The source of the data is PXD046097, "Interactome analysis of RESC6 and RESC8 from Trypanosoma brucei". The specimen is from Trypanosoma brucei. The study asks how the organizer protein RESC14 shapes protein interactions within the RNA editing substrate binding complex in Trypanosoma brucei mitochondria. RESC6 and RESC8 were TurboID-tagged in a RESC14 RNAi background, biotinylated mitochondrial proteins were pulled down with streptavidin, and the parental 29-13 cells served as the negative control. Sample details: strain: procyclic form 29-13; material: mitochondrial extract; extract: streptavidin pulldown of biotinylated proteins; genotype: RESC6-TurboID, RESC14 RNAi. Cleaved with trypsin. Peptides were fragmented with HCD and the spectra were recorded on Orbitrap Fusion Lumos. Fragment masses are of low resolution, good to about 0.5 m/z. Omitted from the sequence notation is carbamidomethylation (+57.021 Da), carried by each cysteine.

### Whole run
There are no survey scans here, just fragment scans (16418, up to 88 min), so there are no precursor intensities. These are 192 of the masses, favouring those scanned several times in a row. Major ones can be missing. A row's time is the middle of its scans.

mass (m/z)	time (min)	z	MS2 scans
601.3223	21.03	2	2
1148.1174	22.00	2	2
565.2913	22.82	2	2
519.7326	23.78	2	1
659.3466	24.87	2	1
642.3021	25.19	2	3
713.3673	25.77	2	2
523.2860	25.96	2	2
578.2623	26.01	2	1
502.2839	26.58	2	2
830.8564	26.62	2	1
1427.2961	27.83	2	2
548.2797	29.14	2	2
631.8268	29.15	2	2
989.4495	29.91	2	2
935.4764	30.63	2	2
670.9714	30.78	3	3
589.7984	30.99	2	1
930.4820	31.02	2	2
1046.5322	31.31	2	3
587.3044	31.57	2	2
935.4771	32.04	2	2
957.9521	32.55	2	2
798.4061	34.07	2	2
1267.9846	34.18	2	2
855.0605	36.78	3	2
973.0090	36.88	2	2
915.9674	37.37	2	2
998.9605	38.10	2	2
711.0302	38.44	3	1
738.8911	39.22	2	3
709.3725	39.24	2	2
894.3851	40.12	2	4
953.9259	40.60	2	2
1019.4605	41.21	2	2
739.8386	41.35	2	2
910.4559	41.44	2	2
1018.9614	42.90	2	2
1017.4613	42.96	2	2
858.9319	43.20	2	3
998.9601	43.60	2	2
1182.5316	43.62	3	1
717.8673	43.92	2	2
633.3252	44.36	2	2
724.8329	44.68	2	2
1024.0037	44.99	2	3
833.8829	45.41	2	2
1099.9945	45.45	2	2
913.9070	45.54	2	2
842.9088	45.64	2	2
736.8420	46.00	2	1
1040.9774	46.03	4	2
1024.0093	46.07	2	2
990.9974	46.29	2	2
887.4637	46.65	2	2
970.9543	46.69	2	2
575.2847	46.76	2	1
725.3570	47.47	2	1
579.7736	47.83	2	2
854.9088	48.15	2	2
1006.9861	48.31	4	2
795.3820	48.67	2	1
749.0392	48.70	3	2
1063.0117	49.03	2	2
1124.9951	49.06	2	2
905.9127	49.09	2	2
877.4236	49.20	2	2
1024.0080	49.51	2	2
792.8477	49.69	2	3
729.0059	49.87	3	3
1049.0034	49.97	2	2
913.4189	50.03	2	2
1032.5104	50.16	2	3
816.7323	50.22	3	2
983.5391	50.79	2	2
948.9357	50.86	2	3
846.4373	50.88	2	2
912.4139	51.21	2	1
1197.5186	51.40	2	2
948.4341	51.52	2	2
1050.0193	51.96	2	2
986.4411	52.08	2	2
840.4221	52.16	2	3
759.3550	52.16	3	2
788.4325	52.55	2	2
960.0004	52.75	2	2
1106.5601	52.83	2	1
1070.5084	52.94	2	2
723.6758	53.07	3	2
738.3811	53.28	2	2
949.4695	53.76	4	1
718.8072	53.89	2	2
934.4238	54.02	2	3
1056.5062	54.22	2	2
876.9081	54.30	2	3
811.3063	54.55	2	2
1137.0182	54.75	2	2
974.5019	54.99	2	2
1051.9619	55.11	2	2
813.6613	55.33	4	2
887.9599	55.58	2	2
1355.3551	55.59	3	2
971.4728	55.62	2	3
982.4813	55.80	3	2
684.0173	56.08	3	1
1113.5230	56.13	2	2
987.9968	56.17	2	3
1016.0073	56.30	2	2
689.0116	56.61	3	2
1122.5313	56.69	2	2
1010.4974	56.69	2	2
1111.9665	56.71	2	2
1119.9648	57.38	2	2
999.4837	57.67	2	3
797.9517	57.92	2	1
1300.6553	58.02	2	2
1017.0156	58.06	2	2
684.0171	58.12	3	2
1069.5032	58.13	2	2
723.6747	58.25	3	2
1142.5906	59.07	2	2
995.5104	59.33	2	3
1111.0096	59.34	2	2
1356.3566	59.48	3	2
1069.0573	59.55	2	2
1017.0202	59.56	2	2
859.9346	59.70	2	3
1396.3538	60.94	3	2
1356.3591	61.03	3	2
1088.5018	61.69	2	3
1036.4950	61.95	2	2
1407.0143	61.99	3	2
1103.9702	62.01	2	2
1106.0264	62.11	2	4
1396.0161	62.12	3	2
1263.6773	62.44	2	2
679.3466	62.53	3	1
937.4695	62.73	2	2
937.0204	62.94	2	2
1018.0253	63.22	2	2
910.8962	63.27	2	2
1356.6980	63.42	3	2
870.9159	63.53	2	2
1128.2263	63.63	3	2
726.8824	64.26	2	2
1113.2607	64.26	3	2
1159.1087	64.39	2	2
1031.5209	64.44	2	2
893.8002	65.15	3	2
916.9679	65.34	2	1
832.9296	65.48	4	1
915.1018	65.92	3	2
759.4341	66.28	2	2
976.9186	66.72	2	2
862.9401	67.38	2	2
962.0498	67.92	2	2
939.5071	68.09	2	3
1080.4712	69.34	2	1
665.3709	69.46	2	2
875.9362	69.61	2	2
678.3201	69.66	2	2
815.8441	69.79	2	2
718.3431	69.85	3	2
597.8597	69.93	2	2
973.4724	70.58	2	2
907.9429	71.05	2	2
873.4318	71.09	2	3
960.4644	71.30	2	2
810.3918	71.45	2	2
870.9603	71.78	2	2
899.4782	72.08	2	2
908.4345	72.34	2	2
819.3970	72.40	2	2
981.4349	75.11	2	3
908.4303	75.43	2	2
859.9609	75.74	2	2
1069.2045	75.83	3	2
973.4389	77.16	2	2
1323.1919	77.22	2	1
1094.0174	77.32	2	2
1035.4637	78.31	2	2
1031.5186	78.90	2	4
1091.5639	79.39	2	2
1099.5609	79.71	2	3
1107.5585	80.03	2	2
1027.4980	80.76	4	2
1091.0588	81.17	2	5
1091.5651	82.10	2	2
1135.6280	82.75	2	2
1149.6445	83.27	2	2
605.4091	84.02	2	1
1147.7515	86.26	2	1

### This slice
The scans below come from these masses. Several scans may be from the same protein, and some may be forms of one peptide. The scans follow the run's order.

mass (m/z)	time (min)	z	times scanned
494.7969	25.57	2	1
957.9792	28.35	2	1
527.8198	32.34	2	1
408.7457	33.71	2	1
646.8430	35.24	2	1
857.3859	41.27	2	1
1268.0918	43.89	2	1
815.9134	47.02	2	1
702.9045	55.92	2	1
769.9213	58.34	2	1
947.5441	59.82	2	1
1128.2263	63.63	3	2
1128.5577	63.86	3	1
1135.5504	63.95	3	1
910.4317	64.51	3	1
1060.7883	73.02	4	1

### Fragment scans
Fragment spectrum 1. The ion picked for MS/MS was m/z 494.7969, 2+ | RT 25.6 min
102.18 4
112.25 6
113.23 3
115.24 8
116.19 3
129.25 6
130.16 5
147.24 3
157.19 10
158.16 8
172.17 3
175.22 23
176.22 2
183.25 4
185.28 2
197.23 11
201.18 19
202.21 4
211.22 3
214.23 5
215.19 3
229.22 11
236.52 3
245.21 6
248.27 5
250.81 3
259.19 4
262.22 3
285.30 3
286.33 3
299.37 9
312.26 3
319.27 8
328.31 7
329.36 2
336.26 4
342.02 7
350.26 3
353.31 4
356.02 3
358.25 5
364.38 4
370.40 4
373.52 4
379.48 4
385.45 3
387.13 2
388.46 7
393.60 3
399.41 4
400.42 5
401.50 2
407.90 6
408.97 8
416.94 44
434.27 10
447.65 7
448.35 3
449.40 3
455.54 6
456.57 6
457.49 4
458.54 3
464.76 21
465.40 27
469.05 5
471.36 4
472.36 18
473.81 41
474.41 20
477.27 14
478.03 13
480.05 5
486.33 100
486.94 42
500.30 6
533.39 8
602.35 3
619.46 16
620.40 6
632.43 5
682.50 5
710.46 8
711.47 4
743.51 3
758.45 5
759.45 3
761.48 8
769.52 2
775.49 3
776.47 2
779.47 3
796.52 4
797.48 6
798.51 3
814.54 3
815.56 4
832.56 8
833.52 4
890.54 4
Suggested sequence: GRRFPLSR
Confidence: 65%
Next best: another sequence or form (35%)
Ion assignments: 157.19 [y1-H2O]; 175.22 [y1]; 197.23 [b2-NH3]; 214.23 [b2]; 262.22 [y2]; 353.31 [b3-NH3]; 370.40 [b3]; 472.36 [y4]; 500.30 [b4-NH3]; 619.46 [y5]; 620.40 [y5 M+1]; 710.46 [b6-NH3]; 711.47 [b6-NH3 M+1]; 775.49 [y6]; 796.52 [b7-H2O]; 797.48 [b7-NH3]; 798.51 [b7-NH3 M+1]; 814.54 [b7]

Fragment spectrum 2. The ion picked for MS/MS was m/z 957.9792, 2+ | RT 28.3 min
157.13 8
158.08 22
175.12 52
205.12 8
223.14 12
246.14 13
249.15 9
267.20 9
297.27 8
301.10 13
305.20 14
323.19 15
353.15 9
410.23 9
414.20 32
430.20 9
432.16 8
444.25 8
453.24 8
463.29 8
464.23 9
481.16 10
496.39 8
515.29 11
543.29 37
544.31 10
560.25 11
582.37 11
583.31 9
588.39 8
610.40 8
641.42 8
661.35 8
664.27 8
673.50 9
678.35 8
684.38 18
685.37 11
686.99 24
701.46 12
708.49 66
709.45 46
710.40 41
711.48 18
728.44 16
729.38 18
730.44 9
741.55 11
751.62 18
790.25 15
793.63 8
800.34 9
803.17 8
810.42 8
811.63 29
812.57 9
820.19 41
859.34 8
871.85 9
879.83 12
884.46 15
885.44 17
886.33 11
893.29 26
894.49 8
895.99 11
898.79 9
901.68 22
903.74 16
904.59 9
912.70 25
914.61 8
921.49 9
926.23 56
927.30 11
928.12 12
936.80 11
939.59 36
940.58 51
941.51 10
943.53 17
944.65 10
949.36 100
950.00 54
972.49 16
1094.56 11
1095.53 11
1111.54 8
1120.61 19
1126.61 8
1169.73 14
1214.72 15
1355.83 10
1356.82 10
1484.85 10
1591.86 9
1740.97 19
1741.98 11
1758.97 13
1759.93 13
Suggested sequence: IYHEWNEGGKPCLRR
Confidence: 99%
Ion assignments: 157.13 [y1-H2O]; 158.08 [y1-NH3]; 175.12 [y1]; 249.15 [a2]; 414.20 [b3]; 444.25 [y3]; 515.29 [a4]; 543.29 [b4]; 544.31 [b4 M+1]; 684.38 [y5-NH3]; 685.37 [y5-NH3 M+1]; 686.99 [y11 2+]; 701.46 [y5]; 729.38 [b5]; 730.44 [b5 M+1]; 751.62 [y12 2+]; 820.19 [y13 2+]; 901.68 [y14 2+]; 943.53 [y8]; 944.65 [y8 M+1]; 949.36 [precursor-H2O 2+]; 972.49 [b7]; 1214.72 [b10]; 1740.97 [b14]; 1741.98 [b14 M+1]

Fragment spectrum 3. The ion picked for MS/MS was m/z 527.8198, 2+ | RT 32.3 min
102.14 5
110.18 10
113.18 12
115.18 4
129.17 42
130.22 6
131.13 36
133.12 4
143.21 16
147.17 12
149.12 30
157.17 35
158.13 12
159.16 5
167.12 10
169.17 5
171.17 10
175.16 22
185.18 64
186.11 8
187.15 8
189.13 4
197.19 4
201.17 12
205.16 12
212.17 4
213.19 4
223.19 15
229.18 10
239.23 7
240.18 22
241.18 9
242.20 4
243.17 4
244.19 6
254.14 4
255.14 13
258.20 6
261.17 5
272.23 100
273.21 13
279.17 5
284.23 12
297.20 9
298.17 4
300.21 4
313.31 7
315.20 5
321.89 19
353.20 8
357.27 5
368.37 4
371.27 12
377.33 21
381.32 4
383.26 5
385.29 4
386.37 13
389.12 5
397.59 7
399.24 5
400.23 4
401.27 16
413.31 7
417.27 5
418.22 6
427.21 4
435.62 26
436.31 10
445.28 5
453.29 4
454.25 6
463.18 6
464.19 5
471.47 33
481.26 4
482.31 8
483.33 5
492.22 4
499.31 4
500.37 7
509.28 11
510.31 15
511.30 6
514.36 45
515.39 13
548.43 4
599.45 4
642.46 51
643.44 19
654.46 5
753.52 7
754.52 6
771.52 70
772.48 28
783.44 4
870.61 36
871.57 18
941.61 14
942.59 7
Suggested sequence: LAVEKLEPR
Confidence: 99%
Ion assignments: 157.17 [a2 or y1-H2O]; 167.12 [b2-H2O]; 175.16 [y1]; 185.18 [b2]; 272.23 [y2]; 284.23 [b3]; 321.89 [y5 2+]; 383.26 [y3-H2O]; 385.29 [a4]; 386.37 [y6 2+]; 401.27 [y3]; 413.31 [b4]; 471.47 [y8 2+]; 514.36 [y4]; 515.39 [y4 M+1]; 642.46 [y5]; 643.44 [y5 M+1]; 654.46 [b6]; 753.52 [y6-H2O]; 771.52 [y6]; 772.48 [y6 M+1]; 783.44 [b7]; 870.61 [y7]; 871.57 [y7 M+1]; 941.61 [y8]; 942.59 [y8 M+1]

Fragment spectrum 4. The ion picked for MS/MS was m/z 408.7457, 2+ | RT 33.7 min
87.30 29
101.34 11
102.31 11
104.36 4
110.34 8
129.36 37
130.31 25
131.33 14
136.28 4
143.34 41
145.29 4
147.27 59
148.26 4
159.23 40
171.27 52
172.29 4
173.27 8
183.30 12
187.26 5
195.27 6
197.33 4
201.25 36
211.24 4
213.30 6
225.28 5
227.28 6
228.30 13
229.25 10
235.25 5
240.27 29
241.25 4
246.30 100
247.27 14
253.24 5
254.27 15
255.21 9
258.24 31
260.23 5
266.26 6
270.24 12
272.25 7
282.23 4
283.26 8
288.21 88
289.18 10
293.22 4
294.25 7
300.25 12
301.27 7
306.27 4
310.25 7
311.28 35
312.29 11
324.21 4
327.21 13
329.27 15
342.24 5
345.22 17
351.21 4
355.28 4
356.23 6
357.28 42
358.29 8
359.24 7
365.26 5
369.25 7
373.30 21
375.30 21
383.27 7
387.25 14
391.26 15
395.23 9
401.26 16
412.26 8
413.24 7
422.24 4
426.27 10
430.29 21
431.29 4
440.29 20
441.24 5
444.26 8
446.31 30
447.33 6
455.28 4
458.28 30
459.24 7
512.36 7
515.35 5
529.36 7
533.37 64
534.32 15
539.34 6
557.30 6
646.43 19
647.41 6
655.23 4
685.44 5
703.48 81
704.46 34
Suggested sequence: IGLSAEVK
Confidence: 99%
Ion assignments: 143.34 [a2]; 147.27 [y1]; 171.27 [b2]; 228.30 [y2-H2O]; 246.30 [y2]; 266.26 [b3-H2O]; 375.30 [y3]; 446.31 [y4]; 447.33 [y4 M+1]; 515.35 [y5-H2O]; 533.37 [y5]; 534.32 [y5 M+1]; 646.43 [y6]; 647.41 [y6 M+1]; 685.44 [y7-H2O]; 703.48 [y7]; 704.46 [y7 M+1]

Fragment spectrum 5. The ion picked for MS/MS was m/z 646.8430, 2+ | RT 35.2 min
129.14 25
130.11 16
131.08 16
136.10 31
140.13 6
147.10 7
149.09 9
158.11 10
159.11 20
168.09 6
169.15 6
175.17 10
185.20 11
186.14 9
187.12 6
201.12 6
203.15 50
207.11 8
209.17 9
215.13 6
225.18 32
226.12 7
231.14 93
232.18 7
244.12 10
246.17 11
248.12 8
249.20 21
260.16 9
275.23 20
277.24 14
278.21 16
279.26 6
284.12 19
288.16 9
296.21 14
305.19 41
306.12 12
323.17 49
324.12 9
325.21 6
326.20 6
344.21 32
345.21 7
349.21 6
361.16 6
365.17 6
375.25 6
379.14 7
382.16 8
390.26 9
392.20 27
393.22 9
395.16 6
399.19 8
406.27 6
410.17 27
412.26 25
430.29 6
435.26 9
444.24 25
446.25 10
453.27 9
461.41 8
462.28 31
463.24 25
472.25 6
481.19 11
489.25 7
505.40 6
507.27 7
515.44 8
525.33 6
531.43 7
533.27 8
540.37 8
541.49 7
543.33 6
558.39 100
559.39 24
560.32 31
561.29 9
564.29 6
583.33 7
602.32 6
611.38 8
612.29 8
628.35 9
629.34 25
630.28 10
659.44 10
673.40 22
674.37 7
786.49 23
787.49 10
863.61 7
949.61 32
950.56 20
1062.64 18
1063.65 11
Suggested sequence: TELYLDPADKK
Confidence: 99%
Ion assignments: 129.14 [y1-H2O]; 136.10 [immonium Y]; 147.10 [y1]; 203.15 [a2]; 231.14 [b2]; 275.23 [y2]; 326.20 [b3-H2O]; 344.21 [b3]; 390.26 [y3]; 444.24 [y4-NH3]; 461.41 [y4]; 489.25 [b4-H2O]; 507.27 [b4]; 540.37 [y5-H2O]; 558.39 [y5]; 559.39 [y5 M+1]; 602.32 [b5-H2O]; 673.40 [y6]; 674.37 [y6 M+1]; 786.49 [y7]; 787.49 [y7 M+1]; 949.61 [y8]; 950.56 [y8 M+1]; 1062.64 [y9]; 1063.65 [y9 M+1]

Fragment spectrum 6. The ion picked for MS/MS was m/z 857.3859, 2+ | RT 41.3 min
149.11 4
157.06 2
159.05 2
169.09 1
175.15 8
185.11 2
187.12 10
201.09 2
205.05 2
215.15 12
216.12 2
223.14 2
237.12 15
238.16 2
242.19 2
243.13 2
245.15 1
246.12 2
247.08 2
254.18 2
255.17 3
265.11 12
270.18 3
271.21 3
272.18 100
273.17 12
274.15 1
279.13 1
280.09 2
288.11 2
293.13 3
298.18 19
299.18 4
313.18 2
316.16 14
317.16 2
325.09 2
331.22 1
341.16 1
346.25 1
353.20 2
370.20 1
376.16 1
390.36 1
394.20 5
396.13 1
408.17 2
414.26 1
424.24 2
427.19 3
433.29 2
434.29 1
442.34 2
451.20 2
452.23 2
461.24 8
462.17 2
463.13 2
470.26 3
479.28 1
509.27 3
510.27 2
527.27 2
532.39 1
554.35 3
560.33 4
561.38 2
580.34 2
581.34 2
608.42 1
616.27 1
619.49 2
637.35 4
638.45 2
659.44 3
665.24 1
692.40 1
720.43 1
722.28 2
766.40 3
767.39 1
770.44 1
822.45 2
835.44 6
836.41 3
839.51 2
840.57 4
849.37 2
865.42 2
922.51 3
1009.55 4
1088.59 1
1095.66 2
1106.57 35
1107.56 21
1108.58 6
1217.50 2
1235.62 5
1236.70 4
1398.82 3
Suggested sequence: DVTYEPSGVESYDPR
Confidence: 99%
Ion assignments: 175.15 [y1]; 187.12 [a2]; 215.15 [b2]; 255.17 [y2-NH3]; 272.18 [y2]; 288.11 [a3]; 298.18 [b3-H2O]; 316.16 [b3]; 461.24 [b4-H2O]; 462.17 [b4-H2O M+1]; 580.34 [a5]; 637.35 [y5]; 638.45 [y5 M+1]; 766.40 [y6]; 767.39 [y6 M+1]; 922.51 [y8]; 1009.55 [y9]; 1106.57 [y10]; 1107.56 [y10 M+1]; 1217.50 [y11-H2O]; 1235.62 [y11]; 1236.70 [y11 M+1]; 1398.82 [y12]

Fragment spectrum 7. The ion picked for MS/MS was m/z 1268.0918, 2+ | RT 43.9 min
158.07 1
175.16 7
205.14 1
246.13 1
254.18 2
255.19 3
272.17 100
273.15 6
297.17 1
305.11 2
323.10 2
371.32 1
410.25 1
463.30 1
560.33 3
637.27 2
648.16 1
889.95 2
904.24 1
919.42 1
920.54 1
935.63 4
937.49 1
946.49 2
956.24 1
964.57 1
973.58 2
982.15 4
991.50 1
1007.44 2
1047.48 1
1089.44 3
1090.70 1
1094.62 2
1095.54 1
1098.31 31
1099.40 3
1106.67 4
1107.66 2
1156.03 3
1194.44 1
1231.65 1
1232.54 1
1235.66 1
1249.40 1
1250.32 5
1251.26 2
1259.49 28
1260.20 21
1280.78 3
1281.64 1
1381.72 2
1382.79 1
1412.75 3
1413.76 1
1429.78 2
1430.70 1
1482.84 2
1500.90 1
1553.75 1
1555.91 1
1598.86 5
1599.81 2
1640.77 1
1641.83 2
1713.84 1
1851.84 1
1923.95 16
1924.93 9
Relative to scan 6, this peptide measures about 821.41 Da heavier. The peaks in common include scan 6's y1, y2 and y10.
Suggested sequence: QPDPIDRDVTYEPSGVESYDPR
Confidence: 90%
Ion assignments: 175.16 [y1]; 255.19 [y2-NH3]; 272.17 [y2]; 935.63 [y16 2+]; 1098.31 [y19 2+]; 1106.67 [y10]; 1107.66 [y10 M+1]; 1156.03 [y20 2+]; 1259.49 [precursor-H2O 2+]; 1412.75 [b12-NH3]; 1413.76 [b12-NH3 M+1]; 1429.78 [b12]; 1430.70 [b12 M+1]; 1598.86 [y14]; 1599.81 [y14 M+1]

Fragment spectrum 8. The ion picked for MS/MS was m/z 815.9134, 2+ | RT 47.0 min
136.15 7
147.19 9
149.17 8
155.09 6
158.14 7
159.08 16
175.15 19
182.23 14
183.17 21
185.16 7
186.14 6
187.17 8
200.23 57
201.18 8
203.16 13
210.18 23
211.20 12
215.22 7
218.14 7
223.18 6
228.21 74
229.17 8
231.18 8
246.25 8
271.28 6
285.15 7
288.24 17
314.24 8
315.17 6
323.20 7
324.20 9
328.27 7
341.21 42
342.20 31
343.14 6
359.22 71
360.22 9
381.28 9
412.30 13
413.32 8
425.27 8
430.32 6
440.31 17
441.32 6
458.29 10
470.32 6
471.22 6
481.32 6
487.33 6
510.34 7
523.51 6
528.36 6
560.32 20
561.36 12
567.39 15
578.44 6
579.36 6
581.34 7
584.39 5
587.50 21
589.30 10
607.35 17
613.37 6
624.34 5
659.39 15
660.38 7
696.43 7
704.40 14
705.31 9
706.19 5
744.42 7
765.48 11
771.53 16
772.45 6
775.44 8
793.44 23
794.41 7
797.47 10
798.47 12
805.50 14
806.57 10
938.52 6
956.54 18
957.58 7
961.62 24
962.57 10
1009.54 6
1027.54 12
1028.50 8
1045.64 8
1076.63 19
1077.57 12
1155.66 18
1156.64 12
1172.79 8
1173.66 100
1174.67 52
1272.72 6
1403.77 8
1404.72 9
Suggested sequence: QVMVPN[Deamidated]GVTHWYAK
Confidence: 98%
Ion assignments: 136.15 [immonium Y]; 147.19 [y1]; 159.08 [immonium W]; 200.23 [a2]; 210.18 [b2-H2O]; 218.14 [y2]; 228.21 [b2]; 341.21 [b3-H2O]; 359.22 [b3]; 360.22 [b3 M+1]; 381.28 [y3]; 430.32 [a4]; 440.31 [b4-H2O]; 458.29 [b4]; 481.32 [y8 2+]; 567.39 [y4]; 587.50 [y10 2+]; 704.40 [y5]; 798.47 [a8]; 805.50 [y6]; 961.62 [y8]; 962.57 [y8 M+1]; 1076.63 [y9]; 1077.57 [y9 M+1]; 1155.66 [y10-H2O]; 1173.66 [y10]; 1174.67 [y10 M+1]; 1272.72 [y11]; 1403.77 [y12]; 1404.72 [y12 M+1]

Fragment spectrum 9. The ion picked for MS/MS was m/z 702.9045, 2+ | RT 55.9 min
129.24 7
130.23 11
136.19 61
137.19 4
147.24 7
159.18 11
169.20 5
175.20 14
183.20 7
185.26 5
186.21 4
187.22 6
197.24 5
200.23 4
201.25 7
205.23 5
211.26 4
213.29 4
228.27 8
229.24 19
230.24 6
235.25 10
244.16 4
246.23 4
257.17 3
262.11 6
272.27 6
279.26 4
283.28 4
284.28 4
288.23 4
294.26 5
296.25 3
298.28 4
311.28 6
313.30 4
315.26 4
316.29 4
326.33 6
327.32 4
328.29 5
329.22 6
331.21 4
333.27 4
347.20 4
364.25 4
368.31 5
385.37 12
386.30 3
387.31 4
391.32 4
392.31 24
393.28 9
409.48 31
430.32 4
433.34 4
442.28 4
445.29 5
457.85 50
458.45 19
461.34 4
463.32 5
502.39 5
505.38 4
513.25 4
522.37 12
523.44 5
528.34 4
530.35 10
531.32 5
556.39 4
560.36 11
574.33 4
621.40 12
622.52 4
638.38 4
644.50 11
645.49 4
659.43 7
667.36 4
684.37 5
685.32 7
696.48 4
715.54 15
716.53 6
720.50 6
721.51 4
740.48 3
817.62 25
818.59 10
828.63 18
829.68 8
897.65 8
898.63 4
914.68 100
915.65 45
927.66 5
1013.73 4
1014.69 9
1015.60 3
Suggested sequence: LDYVPPVVHPLR
Confidence: 99%
Ion assignments: 136.19 [immonium Y]; 175.20 [y1]; 201.25 [a2]; 211.26 [b2-H2O]; 229.24 [b2]; 288.23 [y2]; 364.25 [a3]; 368.31 [y3-NH3]; 385.37 [y3]; 386.30 [y3 M+1]; 392.31 [b3]; 393.28 [b3 M+1]; 409.48 [y7 2+]; 457.85 [y8 2+]; 463.32 [a4]; 505.38 [y4-NH3]; 522.37 [y4]; 523.44 [y4 M+1]; 560.36 [a5]; 621.40 [y5]; 622.52 [y5 M+1]; 667.36 [b6-H2O]; 720.50 [y6]; 721.51 [y6 M+1]; 817.62 [y7]; 818.59 [y7 M+1]; 897.65 [y8-NH3]; 898.63 [y8-NH3 M+1]; 914.68 [y8]; 915.65 [y8 M+1]; 1013.73 [y9]

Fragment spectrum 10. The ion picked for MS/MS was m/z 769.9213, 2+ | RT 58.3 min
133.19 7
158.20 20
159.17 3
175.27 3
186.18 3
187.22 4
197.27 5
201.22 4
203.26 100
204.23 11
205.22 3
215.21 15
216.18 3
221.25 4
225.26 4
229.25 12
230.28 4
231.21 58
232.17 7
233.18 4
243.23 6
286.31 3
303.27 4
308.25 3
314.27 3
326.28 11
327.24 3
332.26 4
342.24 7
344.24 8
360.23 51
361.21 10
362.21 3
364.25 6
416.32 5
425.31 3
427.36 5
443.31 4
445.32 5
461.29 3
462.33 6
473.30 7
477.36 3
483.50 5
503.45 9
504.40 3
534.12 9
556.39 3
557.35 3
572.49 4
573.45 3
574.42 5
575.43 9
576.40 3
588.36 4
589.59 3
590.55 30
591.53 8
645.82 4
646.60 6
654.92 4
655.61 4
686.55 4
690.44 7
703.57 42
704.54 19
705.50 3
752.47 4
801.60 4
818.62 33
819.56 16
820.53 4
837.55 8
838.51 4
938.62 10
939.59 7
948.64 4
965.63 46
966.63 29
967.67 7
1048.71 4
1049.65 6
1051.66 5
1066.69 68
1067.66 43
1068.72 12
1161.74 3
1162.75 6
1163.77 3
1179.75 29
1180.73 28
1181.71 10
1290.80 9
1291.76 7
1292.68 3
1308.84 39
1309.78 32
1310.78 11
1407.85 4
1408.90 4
Suggested sequence: MVELTFDLSSLRK
Confidence: 99%
Ion assignments: 203.26 [a2]; 231.21 [b2]; 286.31 [y2-NH3]; 303.27 [y2]; 332.26 [a3]; 342.24 [b3-H2O]; 360.23 [b3]; 361.21 [b3 M+1]; 416.32 [y3]; 445.32 [a4]; 473.30 [b4]; 503.45 [y4]; 504.40 [y4 M+1]; 534.12 [y9 2+]; 556.39 [b5-H2O]; 572.49 [y5-H2O]; 574.42 [b5]; 590.55 [y5 or y10 2+]; 654.92 [y11 2+]; 686.55 [y6-NH3]; 703.57 [y6]; 704.54 [y6 M+1]; 801.60 [y7-NH3]; 818.62 [y7]; 819.56 [y7 M+1]; 948.64 [y8-NH3]; 965.63 [y8]; 966.63 [y8 M+1]; 1048.71 [y9-H2O]; 1049.65 [y9-NH3]; 1066.69 [y9]; 1067.66 [y9 M+1]; 1161.74 [y10-H2O]; 1162.75 [y10-NH3]; 1163.77 [y10-NH3 M+1]; 1179.75 [y10]; 1290.80 [y11-H2O]; 1308.84 [y11]; 1309.78 [y11 M+1]; 1407.85 [y12]; 1408.90 [y12 M+1]

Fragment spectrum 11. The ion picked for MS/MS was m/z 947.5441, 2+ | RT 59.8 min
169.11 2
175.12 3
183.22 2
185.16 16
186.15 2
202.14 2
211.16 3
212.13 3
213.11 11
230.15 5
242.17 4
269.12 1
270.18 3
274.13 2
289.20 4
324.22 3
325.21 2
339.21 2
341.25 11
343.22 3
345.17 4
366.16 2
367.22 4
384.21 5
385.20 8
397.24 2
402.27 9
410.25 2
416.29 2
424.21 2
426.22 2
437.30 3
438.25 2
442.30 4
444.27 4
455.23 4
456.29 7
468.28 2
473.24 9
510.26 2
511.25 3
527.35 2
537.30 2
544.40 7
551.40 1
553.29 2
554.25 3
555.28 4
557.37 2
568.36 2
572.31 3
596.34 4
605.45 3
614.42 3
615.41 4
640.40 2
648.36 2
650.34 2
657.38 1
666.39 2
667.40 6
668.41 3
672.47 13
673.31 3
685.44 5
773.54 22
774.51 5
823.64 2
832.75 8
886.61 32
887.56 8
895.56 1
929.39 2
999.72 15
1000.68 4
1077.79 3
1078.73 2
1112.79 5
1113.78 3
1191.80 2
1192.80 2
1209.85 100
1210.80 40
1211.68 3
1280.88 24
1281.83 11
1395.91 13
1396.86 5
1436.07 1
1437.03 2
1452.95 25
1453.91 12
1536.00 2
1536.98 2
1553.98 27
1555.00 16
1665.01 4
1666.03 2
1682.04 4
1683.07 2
Suggested sequence: VIQTGDAPLILTGAAALNR
Confidence: 99%
Ion assignments: 175.12 [y1]; 185.16 [a2]; 213.11 [b2]; 289.20 [y2]; 324.22 [b3-NH3]; 341.25 [b3]; 402.27 [y3]; 442.30 [b4]; 456.29 [y4-NH3]; 473.24 [y4]; 527.35 [y5-NH3]; 544.40 [y5]; 596.34 [b6-H2O]; 605.45 [y12 2+]; 614.42 [b6]; 615.41 [y6]; 667.40 [b7-H2O]; 672.47 [y7]; 673.31 [y7 M+1]; 685.44 [b7]; 773.54 [y8]; 774.51 [y8 M+1]; 832.75 [y17-H2O 2+]; 886.61 [y9]; 887.56 [y9 M+1]; 895.56 [b9]; 999.72 [y10]; 1000.68 [y10 M+1]; 1112.79 [y11]; 1113.78 [y11 M+1]; 1191.80 [y12-H2O]; 1192.80 [y12-NH3]; 1209.85 [y12]; 1210.80 [y12 M+1]; 1280.88 [y13]; 1281.83 [y13 M+1]; 1395.91 [y14]; 1396.86 [y14 M+1]; 1452.95 [y15]; 1453.91 [y15 M+1]; 1536.00 [y16-H2O]; 1553.98 [y16]; 1555.00 [y16 M+1]; 1665.01 [y17-NH3]; 1666.03 [y17-NH3 M+1]; 1682.04 [y17]; 1683.07 [y17 M+1]

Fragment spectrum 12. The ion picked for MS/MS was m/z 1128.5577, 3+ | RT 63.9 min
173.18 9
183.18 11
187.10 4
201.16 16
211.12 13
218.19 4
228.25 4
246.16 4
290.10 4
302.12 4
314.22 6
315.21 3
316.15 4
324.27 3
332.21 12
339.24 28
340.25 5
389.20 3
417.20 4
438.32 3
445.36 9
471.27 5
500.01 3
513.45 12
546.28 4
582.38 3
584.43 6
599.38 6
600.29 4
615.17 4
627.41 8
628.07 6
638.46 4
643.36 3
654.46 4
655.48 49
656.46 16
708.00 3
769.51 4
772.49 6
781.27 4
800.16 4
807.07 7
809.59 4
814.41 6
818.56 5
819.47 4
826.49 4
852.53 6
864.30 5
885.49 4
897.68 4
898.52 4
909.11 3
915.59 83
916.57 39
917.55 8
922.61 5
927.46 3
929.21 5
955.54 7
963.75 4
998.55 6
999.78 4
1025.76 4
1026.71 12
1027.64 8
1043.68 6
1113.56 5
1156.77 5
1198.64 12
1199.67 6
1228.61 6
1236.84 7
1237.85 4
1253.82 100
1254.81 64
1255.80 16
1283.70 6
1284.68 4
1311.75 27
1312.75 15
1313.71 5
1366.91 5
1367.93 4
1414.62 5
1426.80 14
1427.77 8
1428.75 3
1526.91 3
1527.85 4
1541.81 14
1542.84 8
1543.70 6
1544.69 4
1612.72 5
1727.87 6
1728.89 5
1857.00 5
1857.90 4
Suggested sequence: SLLPSRGDEGDAIDDGEECIPLQPYPLLNAK selected as M+1
Confidence: 90%
Ion assignments: 173.18 [a2]; 183.18 [b2-H2O]; 201.16 [b2]; 218.19 [y2]; 332.21 [y3]; 445.36 [y4]; 627.41 [y11 2+]; 638.46 [y6-NH3]; 654.46 [b6]; 655.48 [y6]; 800.16 [b16 2+]; 809.59 [b8-NH3]; 818.56 [y7]; 826.49 [b8]; 897.68 [y8-H2O]; 915.59 [y8]; 916.57 [y8 M+1]; 929.21 [b18 2+]; 955.54 [b9]; 1026.71 [y9-NH3]; 1043.68 [y9]; 1156.77 [y10]; 1198.64 [b12]; 1199.67 [b12 M+1]; 1253.82 [y11]; 1254.81 [y11 M+1]; 1311.75 [b13]; 1312.75 [b13 M+1]; 1366.91 [y12]; 1367.93 [y12 M+1]; 1426.80 [b14]; 1427.77 [b14 M+1]; 1526.91 [y13]; 1527.85 [y13 M+1]; 1541.81 [b15]; 1542.84 [b15 M+1]; 1727.87 [b17]; 1728.89 [b17 M+1]; 1857.00 [b18]; 1857.90 [b18 M+1]

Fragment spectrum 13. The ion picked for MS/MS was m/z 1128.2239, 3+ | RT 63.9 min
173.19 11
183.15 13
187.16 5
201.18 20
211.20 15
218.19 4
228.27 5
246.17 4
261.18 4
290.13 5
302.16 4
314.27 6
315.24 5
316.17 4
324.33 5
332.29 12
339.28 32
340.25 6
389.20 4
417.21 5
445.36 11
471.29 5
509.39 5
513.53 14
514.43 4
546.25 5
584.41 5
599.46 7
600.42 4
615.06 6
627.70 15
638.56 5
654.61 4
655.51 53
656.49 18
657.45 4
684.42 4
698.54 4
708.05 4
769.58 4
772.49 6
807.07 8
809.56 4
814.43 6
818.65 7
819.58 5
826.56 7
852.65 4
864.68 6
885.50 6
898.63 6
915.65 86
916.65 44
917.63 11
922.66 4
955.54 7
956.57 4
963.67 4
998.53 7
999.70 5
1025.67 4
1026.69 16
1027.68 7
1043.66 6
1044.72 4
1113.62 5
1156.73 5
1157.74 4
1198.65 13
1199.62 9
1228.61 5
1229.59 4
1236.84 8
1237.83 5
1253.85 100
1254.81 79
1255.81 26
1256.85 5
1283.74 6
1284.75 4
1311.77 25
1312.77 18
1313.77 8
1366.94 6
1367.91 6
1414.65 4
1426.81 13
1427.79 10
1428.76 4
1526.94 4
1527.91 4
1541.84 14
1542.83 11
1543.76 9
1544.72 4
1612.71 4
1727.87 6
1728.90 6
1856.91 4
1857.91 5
Suggested sequence: SLLPSRGDEGDAIDDGEECIPLQPYPLLNAK
Confidence: 99%
Ion assignments: 173.19 [a2]; 183.15 [b2-H2O]; 201.18 [b2]; 218.19 [y2]; 332.29 [y3]; 445.36 [y4]; 627.70 [y11 2+]; 638.56 [y6-NH3]; 654.61 [b6]; 655.51 [y6]; 809.56 [b8-NH3]; 818.65 [y7]; 826.56 [b8]; 864.68 [b17 2+]; 898.63 [y8-NH3]; 915.65 [y8]; 916.65 [y8 M+1]; 955.54 [b9]; 956.57 [b9 M+1]; 1025.67 [y9-H2O]; 1026.69 [y9-NH3]; 1043.66 [y9]; 1044.72 [y9 M+1]; 1156.73 [y10]; 1157.74 [y10 M+1]; 1198.65 [b12]; 1199.62 [b12 M+1]; 1236.84 [y11-NH3]; 1237.83 [y11-NH3 M+1]; 1253.85 [y11]; 1254.81 [y11 M+1]; 1311.77 [b13]; 1312.77 [b13 M+1]; 1366.94 [y12]; 1367.91 [y12 M+1]; 1426.81 [b14]; 1427.79 [b14 M+1]; 1526.94 [y13]; 1527.91 [y13 M+1]; 1541.84 [b15]; 1542.83 [b15 M+1]; 1727.87 [b17]; 1728.90 [b17 M+1]; 1856.91 [b18]; 1857.91 [b18 M+1]

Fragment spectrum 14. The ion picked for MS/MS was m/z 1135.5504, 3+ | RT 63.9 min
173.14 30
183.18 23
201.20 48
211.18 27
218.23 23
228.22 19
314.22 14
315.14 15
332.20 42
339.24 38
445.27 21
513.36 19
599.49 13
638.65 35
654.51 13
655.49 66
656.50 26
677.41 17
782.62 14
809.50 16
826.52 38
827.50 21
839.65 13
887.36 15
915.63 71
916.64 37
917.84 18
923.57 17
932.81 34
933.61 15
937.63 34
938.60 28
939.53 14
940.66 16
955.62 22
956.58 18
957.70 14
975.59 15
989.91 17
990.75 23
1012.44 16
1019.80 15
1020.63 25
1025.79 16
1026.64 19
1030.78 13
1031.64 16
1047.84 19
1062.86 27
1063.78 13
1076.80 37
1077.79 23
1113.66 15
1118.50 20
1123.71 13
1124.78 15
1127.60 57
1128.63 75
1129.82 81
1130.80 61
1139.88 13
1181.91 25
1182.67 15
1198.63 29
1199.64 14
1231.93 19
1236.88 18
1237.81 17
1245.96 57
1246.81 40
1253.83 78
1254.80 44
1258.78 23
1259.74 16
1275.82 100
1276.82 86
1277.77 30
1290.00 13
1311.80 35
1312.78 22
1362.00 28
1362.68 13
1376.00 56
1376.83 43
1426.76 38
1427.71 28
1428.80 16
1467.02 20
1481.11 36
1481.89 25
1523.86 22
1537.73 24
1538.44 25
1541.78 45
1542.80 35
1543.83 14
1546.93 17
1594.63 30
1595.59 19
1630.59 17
Relative to scan 13, this peptide measures about 21.98 Da heavier. Recurring here: scan 13's b14, b15, y2, y3, y4, y6, y8 and y11.
Suggested sequence: SLLPSRGDEGDAIDDGEECIPLQPYPLLNAK with a sodium ion in place of a proton (+21.982 Da); the site is not settled
Confidence: 90%
Ion assignments: 173.14 [a2]; 183.18 [b2-H2O]; 201.20 [b2]; 218.23 [y2]; 314.22 [b3 or y3-H2O]; 332.20 [y3]; 445.27 [y4]; 654.51 [b6]; 655.49 [y6]; 809.50 [b8-NH3]; 826.52 [b8]; 827.50 [b8 M+1]; 839.65 [y14 2+]; 915.63 [y8]; 916.64 [y8 M+1]; 932.81 [y16 2+]; 955.62 [b9]; 989.91 [y17 2+]; 1012.44 [b10]; 1026.64 [y9-NH3]; 1047.84 [y18 2+]; 1076.80 [b20 2+]; 1127.60 [b11]; 1129.82 [precursor-H2O 3+]; 1139.88 [y20 2+]; 1181.91 [b22 2+]; 1198.63 [b12]; 1199.64 [b12 M+1]; 1245.96 [b23 2+]; 1253.83 [y11]; 1254.80 [y11 M+1]; 1311.80 [b13]; 1312.78 [b13 M+1]; 1376.00 [b25 2+ or y25 2+]; 1426.76 [b14]; 1427.71 [b14 M+1]; 1481.11 [b27 2+]; 1541.78 [b15]; 1542.80 [b15 M+1]

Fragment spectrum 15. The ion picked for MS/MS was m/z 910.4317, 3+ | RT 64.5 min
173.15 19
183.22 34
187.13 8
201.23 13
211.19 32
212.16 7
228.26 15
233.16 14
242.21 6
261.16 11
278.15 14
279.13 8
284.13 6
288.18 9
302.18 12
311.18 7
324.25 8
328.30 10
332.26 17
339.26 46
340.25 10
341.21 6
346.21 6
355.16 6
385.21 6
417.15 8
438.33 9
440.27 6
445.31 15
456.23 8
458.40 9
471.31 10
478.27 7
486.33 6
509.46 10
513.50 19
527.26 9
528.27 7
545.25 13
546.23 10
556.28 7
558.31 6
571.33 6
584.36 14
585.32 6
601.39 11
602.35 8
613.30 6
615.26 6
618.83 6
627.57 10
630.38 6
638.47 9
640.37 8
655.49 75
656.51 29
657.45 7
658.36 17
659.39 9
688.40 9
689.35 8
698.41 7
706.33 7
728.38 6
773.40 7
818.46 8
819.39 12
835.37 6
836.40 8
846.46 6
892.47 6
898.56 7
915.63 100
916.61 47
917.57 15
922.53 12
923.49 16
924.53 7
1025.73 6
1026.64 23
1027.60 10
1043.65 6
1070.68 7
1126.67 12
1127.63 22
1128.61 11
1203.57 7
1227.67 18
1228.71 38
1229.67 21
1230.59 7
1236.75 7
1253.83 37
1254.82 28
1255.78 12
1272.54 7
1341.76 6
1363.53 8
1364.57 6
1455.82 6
Against scan 13, this peptide measures about 653.38 Da lighter. The peaks in common include that scan's y3, y4, y6, y7, y8, y9, y11 and y11 2+. Shifted by that mass: that scan's b8 to 173.15 (b2 here), b9 to 302.18 (b3 here), b12 to 545.25 (b6 here), b13 to 658.36 (b7 here), b14 to 773.40 (b8 here).
Suggested sequence: GDEGDAIDDGEECIPLQPYPLLNAK
Confidence: 99%
Ion assignments: 173.15 [b2]; 201.23 [y2-NH3]; 284.13 [b3-H2O]; 302.18 [b3]; 328.30 [y6 2+]; 332.26 [y3]; 445.31 [y4]; 456.23 [b5-H2O]; 458.40 [y8 2+]; 527.26 [b6-H2O]; 545.25 [b6]; 558.31 [y5]; 627.57 [y11 2+]; 630.38 [a7]; 638.47 [y6-NH3]; 640.37 [b7-H2O]; 655.49 [y6]; 656.51 [y6 M+1]; 658.36 [b7]; 659.39 [b7 M+1]; 773.40 [b8]; 818.46 [y7]; 898.56 [y8-NH3]; 915.63 [y8]; 916.61 [y8 M+1]; 1025.73 [y9-H2O]; 1026.64 [y9-NH3]; 1027.60 [y9-NH3 M+1]; 1043.65 [y9]; 1203.57 [b12]; 1236.75 [y11-NH3]; 1253.83 [y11]; 1254.82 [y11 M+1]; 1363.53 [b13]; 1364.57 [b13 M+1]

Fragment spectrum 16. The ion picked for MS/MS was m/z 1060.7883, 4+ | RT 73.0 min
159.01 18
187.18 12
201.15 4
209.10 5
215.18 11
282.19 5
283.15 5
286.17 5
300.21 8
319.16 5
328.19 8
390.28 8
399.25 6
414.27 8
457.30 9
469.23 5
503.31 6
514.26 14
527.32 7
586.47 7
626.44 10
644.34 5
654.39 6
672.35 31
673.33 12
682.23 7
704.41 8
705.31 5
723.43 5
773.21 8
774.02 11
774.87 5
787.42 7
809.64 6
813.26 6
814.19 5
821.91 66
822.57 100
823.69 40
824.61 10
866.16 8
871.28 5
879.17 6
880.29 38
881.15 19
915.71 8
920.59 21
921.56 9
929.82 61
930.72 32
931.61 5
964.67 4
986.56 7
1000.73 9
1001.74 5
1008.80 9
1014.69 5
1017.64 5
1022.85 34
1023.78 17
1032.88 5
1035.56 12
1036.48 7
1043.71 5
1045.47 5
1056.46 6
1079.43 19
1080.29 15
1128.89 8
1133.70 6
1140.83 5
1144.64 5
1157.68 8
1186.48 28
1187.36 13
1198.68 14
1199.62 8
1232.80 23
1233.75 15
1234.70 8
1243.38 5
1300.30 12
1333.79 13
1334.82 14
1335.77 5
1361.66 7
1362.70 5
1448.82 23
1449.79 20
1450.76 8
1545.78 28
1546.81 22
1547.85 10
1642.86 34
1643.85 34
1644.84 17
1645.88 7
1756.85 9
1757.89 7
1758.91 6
Suggested sequence: TLLEEKPQGHVPCGVIVWLVDINPPSYYDSESNIAGSR
Confidence: 99%
Ion assignments: 187.18 [a2]; 215.18 [b2]; 319.16 [y3]; 328.19 [b3]; 390.28 [y4]; 457.30 [b4]; 503.31 [y5]; 586.47 [b5]; 704.41 [y7]; 705.31 [y7 M+1]; 774.02 [b14 2+]; 821.91 [y15 2+]; 879.17 [y16 2+]; 880.29 [b16 2+]; 920.59 [y9]; 921.56 [y9 M+1]; 929.82 [b17 2+]; 1017.64 [y10-H2O]; 1022.85 [b18 2+]; 1035.56 [y10]; 1036.48 [y10 M+1]; 1079.43 [b19 2+]; 1128.89 [b20 2+]; 1133.70 [b10]; 1186.48 [b21 2+]; 1198.68 [y11]; 1199.62 [y11 M+1]; 1232.80 [b11]; 1233.75 [b11 M+1]; 1361.66 [y12]; 1362.70 [y12 M+1]; 1448.82 [y13]; 1449.79 [y13 M+1]; 1545.78 [y14]; 1642.86 [y15]; 1643.85 [y15 M+1]; 1756.85 [y16]; 1757.89 [y16 M+1]

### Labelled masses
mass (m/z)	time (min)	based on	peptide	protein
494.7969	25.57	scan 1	GRRFPLSR (uncertain)	Tb08.10K10.720, if the peptide is right
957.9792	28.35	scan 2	IYHEWNEGGKPCLRR	Tb08.10K10.720
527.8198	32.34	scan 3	LAVEKLEPR	Tb08.10K10.720
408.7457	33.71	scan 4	IGLSAEVK	Tb08.10K10.720
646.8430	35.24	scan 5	TELYLDPADKK	Tb08.10K10.720
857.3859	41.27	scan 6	DVTYEPSGVESYDPR	Tb08.10K10.720
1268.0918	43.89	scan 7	QPDPIDRDVTYEPSGVESYDPR	Tb08.10K10.720
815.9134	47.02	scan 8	QVMVPN[Deamidated]GVTHWYAK	Tb08.10K10.720
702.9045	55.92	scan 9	LDYVPPVVHPLR	Tb08.10K10.720
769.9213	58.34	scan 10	MVELTFDLSSLRK	Tb08.10K10.720
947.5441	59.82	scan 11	VIQTGDAPLILTGAAALNR	Tb08.10K10.720
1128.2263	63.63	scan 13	SLLPSRGDEGDAIDDGEECIPLQPYPLLNAK	Tb08.10K10.720
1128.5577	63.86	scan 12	SLLPSRGDEGDAIDDGEECIPLQPYPLLNAK selected as M+1	Tb08.10K10.720
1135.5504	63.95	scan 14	SLLPSRGDEGDAIDDGEECIPLQPYPLLNAK with a sodium ion in place of a proton (+21.982 Da); the site is not settled	Tb08.10K10.720
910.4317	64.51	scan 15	GDEGDAIDDGEECIPLQPYPLLNAK	Tb08.10K10.720
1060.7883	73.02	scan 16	TLLEEKPQGHVPCGVIVWLVDINPPSYYDSESNIAGSR	Tb08.10K10.720

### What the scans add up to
- Scans 2, 3, 4, 5, 6, 7, 8, 9, 10, 11, 12, 13, 14, 15 and 16: 13 peptides of Acetyl-CoA carboxylase, putative (Tb08.10K10.720, Q57YR7). These scans cover residues 1259-1271, 1323-1337, 1393-1423, 1475-1523, 1572-1579, 1612-1620, 1691-1709, 1726-1739, 1752-1763 and 1773-1794 of its 2181 residues. Scan 1 may belong here too.